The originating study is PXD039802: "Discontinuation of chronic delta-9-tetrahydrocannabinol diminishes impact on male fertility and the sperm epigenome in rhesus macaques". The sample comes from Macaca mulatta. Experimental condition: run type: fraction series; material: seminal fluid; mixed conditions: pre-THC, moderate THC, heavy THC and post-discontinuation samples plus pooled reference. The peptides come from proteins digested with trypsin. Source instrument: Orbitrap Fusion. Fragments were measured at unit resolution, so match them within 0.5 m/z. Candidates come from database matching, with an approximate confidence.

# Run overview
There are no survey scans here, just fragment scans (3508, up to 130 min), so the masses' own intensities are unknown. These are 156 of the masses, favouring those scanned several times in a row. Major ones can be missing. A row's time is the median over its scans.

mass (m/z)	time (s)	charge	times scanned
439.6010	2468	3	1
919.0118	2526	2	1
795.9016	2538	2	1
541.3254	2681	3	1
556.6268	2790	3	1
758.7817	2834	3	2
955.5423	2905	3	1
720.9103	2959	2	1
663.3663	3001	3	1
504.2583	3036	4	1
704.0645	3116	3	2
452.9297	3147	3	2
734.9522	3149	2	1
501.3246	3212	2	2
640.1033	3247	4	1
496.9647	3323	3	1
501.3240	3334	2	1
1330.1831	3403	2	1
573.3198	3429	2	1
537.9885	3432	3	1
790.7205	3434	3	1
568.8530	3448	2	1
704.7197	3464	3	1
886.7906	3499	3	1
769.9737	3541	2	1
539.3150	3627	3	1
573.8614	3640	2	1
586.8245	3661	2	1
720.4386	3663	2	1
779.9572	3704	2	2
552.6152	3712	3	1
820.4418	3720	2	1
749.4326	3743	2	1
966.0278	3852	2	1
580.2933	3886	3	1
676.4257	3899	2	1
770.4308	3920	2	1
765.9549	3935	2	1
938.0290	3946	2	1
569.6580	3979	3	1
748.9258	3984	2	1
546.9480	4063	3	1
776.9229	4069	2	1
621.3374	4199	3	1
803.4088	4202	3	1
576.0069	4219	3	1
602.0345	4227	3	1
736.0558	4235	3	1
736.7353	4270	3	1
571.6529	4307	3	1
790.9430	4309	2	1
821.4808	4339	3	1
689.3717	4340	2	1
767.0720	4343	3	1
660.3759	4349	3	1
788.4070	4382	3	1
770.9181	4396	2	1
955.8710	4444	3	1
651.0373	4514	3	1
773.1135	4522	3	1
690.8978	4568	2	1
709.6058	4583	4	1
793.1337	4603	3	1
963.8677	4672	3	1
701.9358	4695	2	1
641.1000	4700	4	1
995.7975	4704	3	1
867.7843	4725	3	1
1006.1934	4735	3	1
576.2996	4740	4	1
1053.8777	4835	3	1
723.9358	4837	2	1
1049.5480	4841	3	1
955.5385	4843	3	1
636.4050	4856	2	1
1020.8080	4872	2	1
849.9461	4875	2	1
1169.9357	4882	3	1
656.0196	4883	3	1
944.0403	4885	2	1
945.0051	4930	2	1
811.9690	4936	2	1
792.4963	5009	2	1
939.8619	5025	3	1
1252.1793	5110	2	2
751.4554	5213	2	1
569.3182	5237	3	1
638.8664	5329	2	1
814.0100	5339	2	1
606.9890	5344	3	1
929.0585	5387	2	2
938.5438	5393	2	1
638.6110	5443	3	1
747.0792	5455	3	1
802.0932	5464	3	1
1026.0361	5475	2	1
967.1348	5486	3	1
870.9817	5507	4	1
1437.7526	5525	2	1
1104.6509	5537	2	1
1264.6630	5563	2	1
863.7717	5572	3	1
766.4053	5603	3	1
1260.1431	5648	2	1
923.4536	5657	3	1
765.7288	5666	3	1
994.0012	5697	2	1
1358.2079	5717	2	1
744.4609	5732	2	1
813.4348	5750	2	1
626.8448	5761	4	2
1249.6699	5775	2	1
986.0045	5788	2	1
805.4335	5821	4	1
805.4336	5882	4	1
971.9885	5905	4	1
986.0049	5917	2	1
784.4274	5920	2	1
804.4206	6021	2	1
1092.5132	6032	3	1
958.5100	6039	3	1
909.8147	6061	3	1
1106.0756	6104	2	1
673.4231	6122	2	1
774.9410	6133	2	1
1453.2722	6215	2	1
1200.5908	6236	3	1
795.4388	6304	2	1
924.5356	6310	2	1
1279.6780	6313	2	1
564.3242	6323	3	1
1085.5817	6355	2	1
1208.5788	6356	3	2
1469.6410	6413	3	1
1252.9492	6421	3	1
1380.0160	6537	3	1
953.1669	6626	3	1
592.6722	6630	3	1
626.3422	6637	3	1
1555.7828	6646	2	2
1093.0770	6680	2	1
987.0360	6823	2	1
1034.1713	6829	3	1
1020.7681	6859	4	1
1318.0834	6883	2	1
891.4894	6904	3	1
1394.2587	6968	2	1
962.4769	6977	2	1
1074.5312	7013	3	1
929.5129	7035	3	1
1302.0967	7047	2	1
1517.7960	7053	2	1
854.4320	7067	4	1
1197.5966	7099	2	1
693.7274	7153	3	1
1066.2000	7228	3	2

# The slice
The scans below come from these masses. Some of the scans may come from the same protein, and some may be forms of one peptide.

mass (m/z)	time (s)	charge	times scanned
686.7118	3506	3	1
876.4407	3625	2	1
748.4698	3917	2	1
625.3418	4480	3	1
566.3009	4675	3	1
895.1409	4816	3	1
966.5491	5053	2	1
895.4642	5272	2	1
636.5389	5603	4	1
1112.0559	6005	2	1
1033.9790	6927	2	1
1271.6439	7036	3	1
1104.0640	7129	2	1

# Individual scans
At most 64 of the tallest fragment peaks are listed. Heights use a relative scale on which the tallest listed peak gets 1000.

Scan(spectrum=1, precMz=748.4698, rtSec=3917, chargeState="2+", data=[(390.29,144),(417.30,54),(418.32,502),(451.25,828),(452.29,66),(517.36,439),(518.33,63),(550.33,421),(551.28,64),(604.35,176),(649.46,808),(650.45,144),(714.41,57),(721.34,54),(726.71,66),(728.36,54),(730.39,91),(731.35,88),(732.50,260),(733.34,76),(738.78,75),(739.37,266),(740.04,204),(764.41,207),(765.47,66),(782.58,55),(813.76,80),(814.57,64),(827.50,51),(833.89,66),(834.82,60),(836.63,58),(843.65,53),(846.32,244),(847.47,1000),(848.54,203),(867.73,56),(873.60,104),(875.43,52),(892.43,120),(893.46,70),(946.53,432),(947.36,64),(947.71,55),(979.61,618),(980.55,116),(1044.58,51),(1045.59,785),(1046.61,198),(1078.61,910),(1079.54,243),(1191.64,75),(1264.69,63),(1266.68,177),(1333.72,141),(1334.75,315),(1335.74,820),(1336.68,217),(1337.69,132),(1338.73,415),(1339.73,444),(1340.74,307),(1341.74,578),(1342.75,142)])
Top hit: [TMTpro]-IVSQDVVK[TMTpro] (0.99)
From: BPI fold-containing family B member 1 (BPIFB1, A0A5F8A3R2)
Peaks accounted for: y1 (451.25) | y2 (550.33) | y3 (649.46) | y4 (764.41) | y5 (892.43) | y6 (979.61) | y7 (1078.61) | b1 (418.32) | b2 (517.36) | b3 (604.35) | b4 (732.50) | b5 (847.47) | b6 (946.53) | b7 (1045.59) | y5-NH3 (875.43) | b4-H2O (714.41) | a1 (390.29) | precursor-H2O 2+ (739.37) | y1 M+1 (452.29) | b2 M+1 (518.33) | y2 M+1 (551.28) | y3 M+1 (650.45) | b4 M+1 (733.34) | y4 M+1 (765.47) | b5 M+1 (848.54) | y5 M+1 (893.46) | b6 M+1 (947.36) | y6 M+1 (980.55) | b7 M+1 (1046.61) | y7 M+1 (1079.54)

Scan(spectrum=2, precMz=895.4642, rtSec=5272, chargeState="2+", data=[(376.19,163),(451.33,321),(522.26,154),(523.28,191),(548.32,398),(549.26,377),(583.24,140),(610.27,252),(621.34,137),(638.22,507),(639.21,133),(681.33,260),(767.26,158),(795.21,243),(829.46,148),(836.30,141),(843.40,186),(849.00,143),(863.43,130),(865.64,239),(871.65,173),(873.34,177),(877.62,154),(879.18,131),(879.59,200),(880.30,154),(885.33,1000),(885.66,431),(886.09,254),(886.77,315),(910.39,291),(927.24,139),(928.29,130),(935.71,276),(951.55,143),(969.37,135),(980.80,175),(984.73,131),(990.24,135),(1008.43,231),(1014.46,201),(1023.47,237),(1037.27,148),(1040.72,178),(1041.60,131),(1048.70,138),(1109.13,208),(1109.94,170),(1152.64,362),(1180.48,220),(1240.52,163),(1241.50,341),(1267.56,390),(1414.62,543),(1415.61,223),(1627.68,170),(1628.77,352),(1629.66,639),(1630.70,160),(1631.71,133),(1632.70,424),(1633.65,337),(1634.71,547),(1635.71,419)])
Top hit: [TMTpro]-AFSATGALEGQMFR (0.99)
From: Cathepsin L1 preproprotein (CTSL1, H9EX37)
Peaks accounted for: y5 (638.22) | y6 (767.26) | y7 (880.30) | y8 (951.55) | y9 (1008.43) | y11 (1180.48) | y12 (1267.56) | y13 (1414.62) | b1 (376.19) | b2 (523.28) | b3 (610.27) | b4 (681.33) | b7 (910.39) | b8 (1023.47) | b9 (1152.64) | y5 M+1 (639.21) | y13 M+1 (1415.61)

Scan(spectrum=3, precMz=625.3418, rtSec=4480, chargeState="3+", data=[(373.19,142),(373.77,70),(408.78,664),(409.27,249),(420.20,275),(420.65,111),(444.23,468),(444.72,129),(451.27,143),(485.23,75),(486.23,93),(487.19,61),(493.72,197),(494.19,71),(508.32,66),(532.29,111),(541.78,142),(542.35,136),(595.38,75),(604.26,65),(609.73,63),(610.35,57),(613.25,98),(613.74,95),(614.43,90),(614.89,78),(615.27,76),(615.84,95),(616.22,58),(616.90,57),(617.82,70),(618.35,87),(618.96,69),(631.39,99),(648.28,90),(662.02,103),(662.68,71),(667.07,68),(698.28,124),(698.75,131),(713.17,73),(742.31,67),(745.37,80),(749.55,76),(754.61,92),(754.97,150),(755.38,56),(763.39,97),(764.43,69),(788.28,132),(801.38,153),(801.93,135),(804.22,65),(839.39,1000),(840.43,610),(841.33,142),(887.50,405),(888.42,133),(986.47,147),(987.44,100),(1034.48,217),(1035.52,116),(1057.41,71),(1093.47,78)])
Top hit: [TMTpro]-GLGVNAAFPEGFHPR picked at isotope +1 (0.99)
From: Hormone-sensitive lipase (LIPE, F7EWI0)
Peaks accounted for: y3 (409.27) | y5 (613.25) | y6 (742.31) | y7 (839.39) | y7 2+ (420.20) | y8 (986.47) | y8 2+ (493.72) | y9 (1057.41) | b3 (532.29) | b4 (631.39) | b5 (745.37) | b6 2+ (408.78) | b7 (887.50) | b7 2+ (444.23) | b8 (1034.48) | b13 2+ (801.38) | y5-H2O (595.38) | y7 M+1 (840.43) | b7 M+1 (888.42) | y8 M+1 (987.44) | b8 M+1 (1035.52)

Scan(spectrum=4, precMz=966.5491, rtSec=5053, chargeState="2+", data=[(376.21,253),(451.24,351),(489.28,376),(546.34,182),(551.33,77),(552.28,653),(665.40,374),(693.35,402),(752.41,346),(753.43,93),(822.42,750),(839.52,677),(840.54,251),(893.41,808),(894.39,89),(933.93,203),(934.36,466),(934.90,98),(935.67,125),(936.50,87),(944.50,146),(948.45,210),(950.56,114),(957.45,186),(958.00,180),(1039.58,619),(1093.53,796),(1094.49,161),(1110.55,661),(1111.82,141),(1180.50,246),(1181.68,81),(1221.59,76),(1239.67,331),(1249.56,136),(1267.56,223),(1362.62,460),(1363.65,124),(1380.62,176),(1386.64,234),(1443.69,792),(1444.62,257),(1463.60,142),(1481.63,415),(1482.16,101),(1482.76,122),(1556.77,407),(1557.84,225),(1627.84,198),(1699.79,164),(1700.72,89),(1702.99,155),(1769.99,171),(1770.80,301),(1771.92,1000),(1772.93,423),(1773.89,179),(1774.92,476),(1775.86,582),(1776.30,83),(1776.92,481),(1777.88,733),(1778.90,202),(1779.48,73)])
Top hit: [TMTpro]-ALGFEAAESSLTK[TMTpro] (0.99)
From: BPI fold-containing family B member 1 (BPIFB1, A0A5F8A3R2)
Peaks accounted for: y1 (451.24) | y2 (552.28) | y3 (665.40) | y4 (752.41) | y5 (839.52) | y7 (1039.58) | y8 (1110.55) | y9 (1239.67) | y10 (1386.64) | y11 (1443.69) | y12 (1556.77) | b1 (376.21) | b2 (489.28) | b3 (546.34) | b4 (693.35) | b5 (822.42) | b6 (893.41) | b8 (1093.53) | b9 (1180.50) | b10 (1267.56) | b11 (1380.62) | b12 (1481.63) | y6-H2O (950.56) | y9-H2O (1221.59) | b10-H2O (1249.56) | b11-H2O (1362.62) | precursor-H2O 2+ (957.45) | y4 M+1 (753.43) | y5 M+1 (840.54) | b6 M+1 (894.39) | b8 M+1 (1094.49) | b9 M+1 (1181.68) | b11-H2O M+1 (1363.65) | y11 M+1 (1444.62) | y12 M+1 (1557.84)

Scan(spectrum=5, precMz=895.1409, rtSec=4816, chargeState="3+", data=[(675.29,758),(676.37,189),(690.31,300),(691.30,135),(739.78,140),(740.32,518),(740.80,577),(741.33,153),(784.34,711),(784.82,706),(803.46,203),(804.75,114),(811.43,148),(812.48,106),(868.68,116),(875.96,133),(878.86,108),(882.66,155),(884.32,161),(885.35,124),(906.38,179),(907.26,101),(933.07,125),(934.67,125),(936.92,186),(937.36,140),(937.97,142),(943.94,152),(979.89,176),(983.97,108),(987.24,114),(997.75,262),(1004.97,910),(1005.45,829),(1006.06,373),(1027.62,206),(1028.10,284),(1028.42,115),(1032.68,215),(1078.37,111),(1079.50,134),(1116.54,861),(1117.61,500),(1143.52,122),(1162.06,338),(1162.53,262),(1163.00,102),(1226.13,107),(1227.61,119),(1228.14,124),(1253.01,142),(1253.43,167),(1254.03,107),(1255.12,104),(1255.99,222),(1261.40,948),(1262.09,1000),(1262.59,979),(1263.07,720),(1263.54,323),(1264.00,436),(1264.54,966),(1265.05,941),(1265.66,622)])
Top hit: [TMTpro]-GPTDC[Carbamidomethyl]GWGK[TMTpro]PISESLESVR (0.90)
From: Sperm acrosome associated 1 (SPACA1, F7C857)
Peaks accounted for: y6 (690.31) | y8 (906.38) | y10 (1116.54) | y12 2+ (803.46) | y15 2+ (1004.97) | b4 (675.29) | b7 (1078.37) | b9 2+ (784.34) | b12 2+ (933.07) | b13 2+ (997.75) | b16 2+ or y18 2+ (1162.06) | b4 M+1 (676.37) | y6 M+1 (691.30) | y8 M+1 (907.26) | y10 M+1 (1117.61)

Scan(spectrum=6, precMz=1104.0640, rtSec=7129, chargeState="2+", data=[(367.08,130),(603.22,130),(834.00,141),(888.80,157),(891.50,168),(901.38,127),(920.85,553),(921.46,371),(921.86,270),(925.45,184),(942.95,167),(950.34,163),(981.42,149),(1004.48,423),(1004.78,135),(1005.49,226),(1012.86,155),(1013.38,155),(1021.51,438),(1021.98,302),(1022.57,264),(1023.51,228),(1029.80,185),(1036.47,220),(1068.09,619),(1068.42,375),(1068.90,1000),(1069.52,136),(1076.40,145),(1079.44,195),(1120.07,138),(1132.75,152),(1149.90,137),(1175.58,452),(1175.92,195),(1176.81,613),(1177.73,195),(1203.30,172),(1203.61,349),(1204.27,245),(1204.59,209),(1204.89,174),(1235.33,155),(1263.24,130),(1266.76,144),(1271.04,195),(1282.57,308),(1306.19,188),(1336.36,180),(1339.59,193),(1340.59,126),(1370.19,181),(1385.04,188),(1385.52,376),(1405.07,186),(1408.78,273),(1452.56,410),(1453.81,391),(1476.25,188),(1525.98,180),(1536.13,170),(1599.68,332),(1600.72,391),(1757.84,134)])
Top hit: [TMTpro]-VLDDGSIDYGIFQINSF (0.85)
From: Glycosyl hydrolases family 22 (GH22) domain-containing protein (LOC698176, A0A1D5Q6U0)
Peaks accounted for: y3 (367.08) | y8 (925.45) | y10 (1203.61) | b6 (891.50) | b7 (1004.48) | b9 (1282.57) | b10 (1339.59) | b11 (1452.56) | b12 (1599.68) | b10 M+1 (1340.59) | b12 M+1 (1600.72)

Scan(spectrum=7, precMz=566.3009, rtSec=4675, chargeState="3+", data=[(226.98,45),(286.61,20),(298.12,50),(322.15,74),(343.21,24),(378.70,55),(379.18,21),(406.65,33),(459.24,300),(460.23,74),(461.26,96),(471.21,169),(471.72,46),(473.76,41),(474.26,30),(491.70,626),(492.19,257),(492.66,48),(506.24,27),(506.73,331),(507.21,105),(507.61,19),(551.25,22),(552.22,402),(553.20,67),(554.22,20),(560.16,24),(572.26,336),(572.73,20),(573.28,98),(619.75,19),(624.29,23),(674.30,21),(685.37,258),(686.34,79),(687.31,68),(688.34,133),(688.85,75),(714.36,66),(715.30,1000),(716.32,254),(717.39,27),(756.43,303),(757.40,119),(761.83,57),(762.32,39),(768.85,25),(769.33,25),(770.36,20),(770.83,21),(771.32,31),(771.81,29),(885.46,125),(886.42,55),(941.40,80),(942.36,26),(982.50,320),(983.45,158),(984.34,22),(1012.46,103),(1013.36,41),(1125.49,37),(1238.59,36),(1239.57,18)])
Top hit: [TMTpro]-SC[Carbamidomethyl]YPEALLHFR (0.99)
From: Legumain (LGMN, G7MZ11)
Peaks accounted for: y2 (322.15) | y3 (459.24) | y4 (572.26) | y5 (685.37) | y5 2+ (343.21) | y6 (756.43) | y6 2+ (378.70) | y7 (885.46) | y8 (982.50) | y8 2+ (491.70) | b2 (552.22) | b3 (715.30) | b5 (941.40) | b5 2+ (471.21) | b6 (1012.46) | b6 2+ (506.73) | b7 (1125.49) | b8 (1238.59) | b9 2+ (688.34) | b10 2+ (761.83) | y3 M+1 (460.23) | b2 M+1 (553.20) | y5 M+1 (686.34) | b3 M+1 (716.32) | y6 M+1 (757.40) | y7 M+1 (886.42) | b5 M+1 (942.36) | y8 M+1 (983.45) | b6 M+1 (1013.36) | b8 M+1 (1239.57)

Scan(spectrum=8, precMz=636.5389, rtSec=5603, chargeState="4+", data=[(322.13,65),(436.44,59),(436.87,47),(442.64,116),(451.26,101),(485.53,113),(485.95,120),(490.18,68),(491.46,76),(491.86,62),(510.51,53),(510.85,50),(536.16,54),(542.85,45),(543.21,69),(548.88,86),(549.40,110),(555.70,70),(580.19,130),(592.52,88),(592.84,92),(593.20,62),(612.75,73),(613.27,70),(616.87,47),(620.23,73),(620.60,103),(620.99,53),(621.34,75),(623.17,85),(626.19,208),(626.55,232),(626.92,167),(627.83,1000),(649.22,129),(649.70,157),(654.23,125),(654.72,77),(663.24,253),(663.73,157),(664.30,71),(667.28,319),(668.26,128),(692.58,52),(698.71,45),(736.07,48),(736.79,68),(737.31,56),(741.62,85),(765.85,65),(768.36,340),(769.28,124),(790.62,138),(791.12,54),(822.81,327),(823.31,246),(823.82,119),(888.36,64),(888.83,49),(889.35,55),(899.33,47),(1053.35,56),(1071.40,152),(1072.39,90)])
Top hit: [TMTpro]-HSFTMAMNTFGDMTSEEFR (0.99)
From: Cathepsin L1 preproprotein (CTSL1, H9EX37)
Peaks accounted for: y2 (322.13) | y3 (451.26) | y4 (580.19) | y5 (667.28) | y6 (768.36) | y7 (899.33) | y9 (1071.40) | y9 2+ (536.16) | b8 2+ (612.75) | b9 2+ (663.24) | b10 2+ (736.79) | b12 2+ (822.81) | b13 2+ (888.36) | y5-H2O (649.22) | y5 M+1 (668.26) | y6 M+1 (769.28) | y9 M+1 (1072.39)

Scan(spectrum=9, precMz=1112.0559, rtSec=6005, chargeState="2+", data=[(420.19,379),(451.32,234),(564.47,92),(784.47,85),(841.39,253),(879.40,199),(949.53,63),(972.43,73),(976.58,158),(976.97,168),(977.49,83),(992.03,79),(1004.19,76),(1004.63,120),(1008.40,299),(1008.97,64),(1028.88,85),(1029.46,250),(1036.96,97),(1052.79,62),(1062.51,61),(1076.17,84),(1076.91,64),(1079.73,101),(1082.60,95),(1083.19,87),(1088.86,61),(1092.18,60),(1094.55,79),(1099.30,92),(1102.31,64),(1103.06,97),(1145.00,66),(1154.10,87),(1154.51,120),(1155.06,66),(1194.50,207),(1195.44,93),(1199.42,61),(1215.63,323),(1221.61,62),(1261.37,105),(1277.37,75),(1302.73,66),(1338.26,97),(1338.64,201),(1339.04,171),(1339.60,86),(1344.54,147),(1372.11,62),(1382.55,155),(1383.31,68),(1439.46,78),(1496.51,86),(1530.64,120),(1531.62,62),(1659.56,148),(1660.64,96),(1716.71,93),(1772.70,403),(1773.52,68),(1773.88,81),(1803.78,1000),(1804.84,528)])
Top hit: [TMTpro]-N[Deamidated]SWGEEWGMGGYIK[TMTpro] (0.98)
From: Cathepsin L1 preproprotein (CTSL1, H9EX37)
Peaks accounted for: y1 (451.32) | y2 (564.47) | y4 (784.47) | y5 (841.39) | y6 (972.43) | y7 (1029.46) | y8 (1215.63) | y9 (1344.54) | y11 (1530.64) | y12 (1716.71) | y13 (1803.78) | b1 (420.19) | b5 (879.40) | b6 (1008.40) | b7 (1194.50) | b9 (1382.55) | b10 (1439.46) | b11 (1496.51) | b12 (1659.56) | b13 (1772.70) | precursor-H2O 2+ (1103.06) | b7 M+1 (1195.44) | y11 M+1 (1531.62) | b12 M+1 (1660.64) | b13 M+1 (1773.52) | y13 M+1 (1804.84)

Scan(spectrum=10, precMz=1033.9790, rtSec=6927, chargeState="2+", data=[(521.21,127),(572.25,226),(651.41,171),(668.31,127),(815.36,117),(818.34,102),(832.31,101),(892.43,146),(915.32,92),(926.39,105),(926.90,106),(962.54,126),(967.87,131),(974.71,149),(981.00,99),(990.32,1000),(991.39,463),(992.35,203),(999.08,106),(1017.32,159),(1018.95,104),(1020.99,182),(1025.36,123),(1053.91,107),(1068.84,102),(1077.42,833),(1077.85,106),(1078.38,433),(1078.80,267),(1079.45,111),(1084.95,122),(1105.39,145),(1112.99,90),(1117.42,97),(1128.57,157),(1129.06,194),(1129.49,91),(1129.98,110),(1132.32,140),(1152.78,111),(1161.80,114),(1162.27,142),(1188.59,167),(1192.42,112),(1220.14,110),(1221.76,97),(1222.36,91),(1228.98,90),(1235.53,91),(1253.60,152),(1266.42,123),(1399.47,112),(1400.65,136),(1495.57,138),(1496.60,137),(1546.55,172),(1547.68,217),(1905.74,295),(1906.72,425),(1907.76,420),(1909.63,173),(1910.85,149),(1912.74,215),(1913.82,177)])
Top hit: [TMTpro]-SEFFFDSAMESYFR (0.99)
From: Phospholipid transfer protein (PLTP, F6RAY8)
Peaks accounted for: y4 (572.25) | y6 (832.31) | y8 (990.32) | y9 (1105.39) | y11 (1399.47) | y12 (1546.55) | b2 (521.21) | b3 (668.31) | b4 (815.36) | b5 (962.54) | b6 (1077.42) | b8 (1235.53) | b10 (1495.57) | y8 M+1 (991.39) | b10 M+1 (1496.60)

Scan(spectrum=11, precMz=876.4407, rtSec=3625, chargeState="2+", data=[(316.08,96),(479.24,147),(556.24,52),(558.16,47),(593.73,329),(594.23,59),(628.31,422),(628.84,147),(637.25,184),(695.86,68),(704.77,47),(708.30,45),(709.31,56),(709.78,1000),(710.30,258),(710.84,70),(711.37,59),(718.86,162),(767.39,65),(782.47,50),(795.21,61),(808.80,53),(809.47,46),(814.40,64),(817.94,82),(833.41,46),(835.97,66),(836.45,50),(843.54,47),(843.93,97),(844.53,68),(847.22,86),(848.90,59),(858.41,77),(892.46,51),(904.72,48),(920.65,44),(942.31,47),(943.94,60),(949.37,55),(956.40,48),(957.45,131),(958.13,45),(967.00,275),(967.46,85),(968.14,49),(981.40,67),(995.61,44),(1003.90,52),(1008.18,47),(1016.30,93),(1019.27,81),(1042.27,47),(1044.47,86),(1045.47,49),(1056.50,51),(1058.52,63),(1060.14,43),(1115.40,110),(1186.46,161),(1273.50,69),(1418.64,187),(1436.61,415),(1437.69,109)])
Top hit: [TMTpro]-NHC[Carbamidomethyl]GIASAASYPTV (0.99)
From: Cathepsin L1 preproprotein (CTSL1, H9EX37)
Peaks accounted for: y3 (316.08) | y4 (479.24) | y6 (637.25) | y7 (708.30) | b2 (556.24) | b6 (957.45) | b7 (1044.47) | b8 (1115.40) | b9 (1186.46) | b9 2+ (593.73) | b10 (1273.50) | b11 (1436.61) | b11 2+ (718.86) | b13 2+ (817.94) | b10-H2O 2+ (628.31) | b11-H2O (1418.64) | b11-H2O 2+ (709.78) | a5 (858.41) | b7 M+1 (1045.47) | b11 M+1 (1437.69)

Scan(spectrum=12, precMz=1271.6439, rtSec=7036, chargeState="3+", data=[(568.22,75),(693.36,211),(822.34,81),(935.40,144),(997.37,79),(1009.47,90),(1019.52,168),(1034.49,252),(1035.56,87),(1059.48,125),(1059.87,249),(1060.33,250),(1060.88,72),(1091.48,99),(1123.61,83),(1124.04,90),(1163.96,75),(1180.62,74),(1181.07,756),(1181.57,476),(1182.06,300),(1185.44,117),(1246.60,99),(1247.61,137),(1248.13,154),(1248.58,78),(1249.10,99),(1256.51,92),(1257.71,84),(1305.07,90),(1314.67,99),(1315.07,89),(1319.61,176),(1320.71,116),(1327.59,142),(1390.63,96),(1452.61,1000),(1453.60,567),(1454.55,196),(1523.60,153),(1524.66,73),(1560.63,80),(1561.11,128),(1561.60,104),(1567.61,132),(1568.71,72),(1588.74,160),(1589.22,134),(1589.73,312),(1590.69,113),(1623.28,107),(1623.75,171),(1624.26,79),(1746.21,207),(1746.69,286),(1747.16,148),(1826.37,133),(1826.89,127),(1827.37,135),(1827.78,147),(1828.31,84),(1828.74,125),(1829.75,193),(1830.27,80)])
Top hit: [TMTpro]-SSVDELVGIDYSLMK[TMTpro]DPVASTSNLDMDFR (0.99)
From: Phospholipid transfer protein (PLTP, F6RAY8)
Peaks accounted for: y4 (568.22) | y8 (997.37) | y10 (1185.44) | y11 (1256.51) | y13 (1452.61) | y14 (1567.61) | y19 2+ (1247.61) | y20 2+ (1305.07) | y22 2+ (1390.63) | y25 2+ (1561.11) | b4 (693.36) | b5 (822.34) | b6 (935.40) | b7 (1034.49) | b8 (1091.48) | b10 (1319.61) | b15 2+ (1124.04) | b16 2+ (1181.07) | b19 2+ (1314.67) | b25 2+ (1623.75) | b27 2+ (1746.69) | b7 M+1 (1035.56) | y11 M+1 (1257.71) | b10 M+1 (1320.71) | y13 M+1 (1453.60) | y14 M+1 (1568.71)

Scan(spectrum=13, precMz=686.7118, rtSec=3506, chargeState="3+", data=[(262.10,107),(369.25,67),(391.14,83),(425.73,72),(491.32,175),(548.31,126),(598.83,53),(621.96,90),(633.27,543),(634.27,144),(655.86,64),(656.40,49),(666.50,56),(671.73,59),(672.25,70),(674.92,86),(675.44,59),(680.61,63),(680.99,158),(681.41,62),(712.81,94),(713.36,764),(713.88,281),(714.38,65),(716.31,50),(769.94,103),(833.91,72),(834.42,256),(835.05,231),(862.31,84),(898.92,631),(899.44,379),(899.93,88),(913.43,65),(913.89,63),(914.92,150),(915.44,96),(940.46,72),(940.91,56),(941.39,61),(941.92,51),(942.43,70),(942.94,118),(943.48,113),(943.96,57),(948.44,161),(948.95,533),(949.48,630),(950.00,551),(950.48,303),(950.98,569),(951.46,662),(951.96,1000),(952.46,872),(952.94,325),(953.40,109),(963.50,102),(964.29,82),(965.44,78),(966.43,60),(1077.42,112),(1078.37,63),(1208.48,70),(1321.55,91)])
Top hit: [TMTpro]-K[TMTpro]LMNTNDLEESR (0.99)
From: Legumain (LGMN, G7MZ11)
Peaks accounted for: y2 (262.10) | y3 (391.14) | y5 (633.27) | y7 (862.31) | y8 (963.50) | y9 (1077.42) | y10 (1208.48) | y11 (1321.55) | b1 2+ (369.25) | b2 2+ (425.73) | b3 2+ (491.32) | b4 2+ (548.31) | b5 2+ (598.83) | b6 2+ (655.86) | b7 2+ (713.36) | b8 2+ (769.94) | b9 2+ (834.42) | b10 2+ (898.92) | b11 2+ (942.94) | precursor-H2O 3+ (680.99) | y5 M+1 (634.27) | y9 M+1 (1078.37)

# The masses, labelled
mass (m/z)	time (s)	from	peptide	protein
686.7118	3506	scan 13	[TMTpro]-K[TMTpro]LMNTNDLEESR	LGMN
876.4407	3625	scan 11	[TMTpro]-NHC[Carbamidomethyl]GIASAASYPTV	CTSL1
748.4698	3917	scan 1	[TMTpro]-IVSQDVVK[TMTpro]	BPIFB1
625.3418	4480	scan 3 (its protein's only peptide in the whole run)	[TMTpro]-GLGVNAAFPEGFHPR picked at isotope +1	LIPE (rests on one peptide)
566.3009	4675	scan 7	[TMTpro]-SC[Carbamidomethyl]YPEALLHFR	LGMN
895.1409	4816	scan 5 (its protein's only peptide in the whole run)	[TMTpro]-GPTDC[Carbamidomethyl]GWGK[TMTpro]PISESLESVR	SPACA1 (rests on one peptide)
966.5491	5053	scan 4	[TMTpro]-ALGFEAAESSLTK[TMTpro]	BPIFB1
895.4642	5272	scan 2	[TMTpro]-AFSATGALEGQMFR	CTSL1
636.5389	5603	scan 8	[TMTpro]-HSFTMAMNTFGDMTSEEFR	CTSL1
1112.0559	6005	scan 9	[TMTpro]-N[Deamidated]SWGEEWGMGGYIK[TMTpro]	CTSL1
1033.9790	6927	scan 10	[TMTpro]-SEFFFDSAMESYFR	PLTP
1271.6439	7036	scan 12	[TMTpro]-SSVDELVGIDYSLMK[TMTpro]DPVASTSNLDMDFR	PLTP
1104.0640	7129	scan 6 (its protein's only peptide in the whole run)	[TMTpro]-VLDDGSIDYGIFQINSF	Glycosyl hydrolases family 22 (GH22) domain-containing protein (A0A1D5Q6U0) (rests on one peptide)

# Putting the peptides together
- Scans 1 and 4: 2 peptides of BPI fold-containing family B member 1 (BPIFB1, A0A5F8A3R2). These scans cover residues 330-337 and 500-512 of its 531 residues.
- Scans 2, 8, 9 and 11: 4 peptides of Cathepsin L1 preproprotein (CTSL1, H9EX37). These scans cover residues 71-89, 140-153, 300-313 and 320-333 of its 333 residues.
- Scans 7 and 13: 2 peptides of Legumain (LGMN, G7MZ11). These scans cover residues 318-329 and 377-387 of its 433 residues.
- Scans 10 and 12: 2 peptides of Phospholipid transfer protein (PLTP, F6RAY8). These scans cover residues 227-255 and 289-302 of its 516 residues.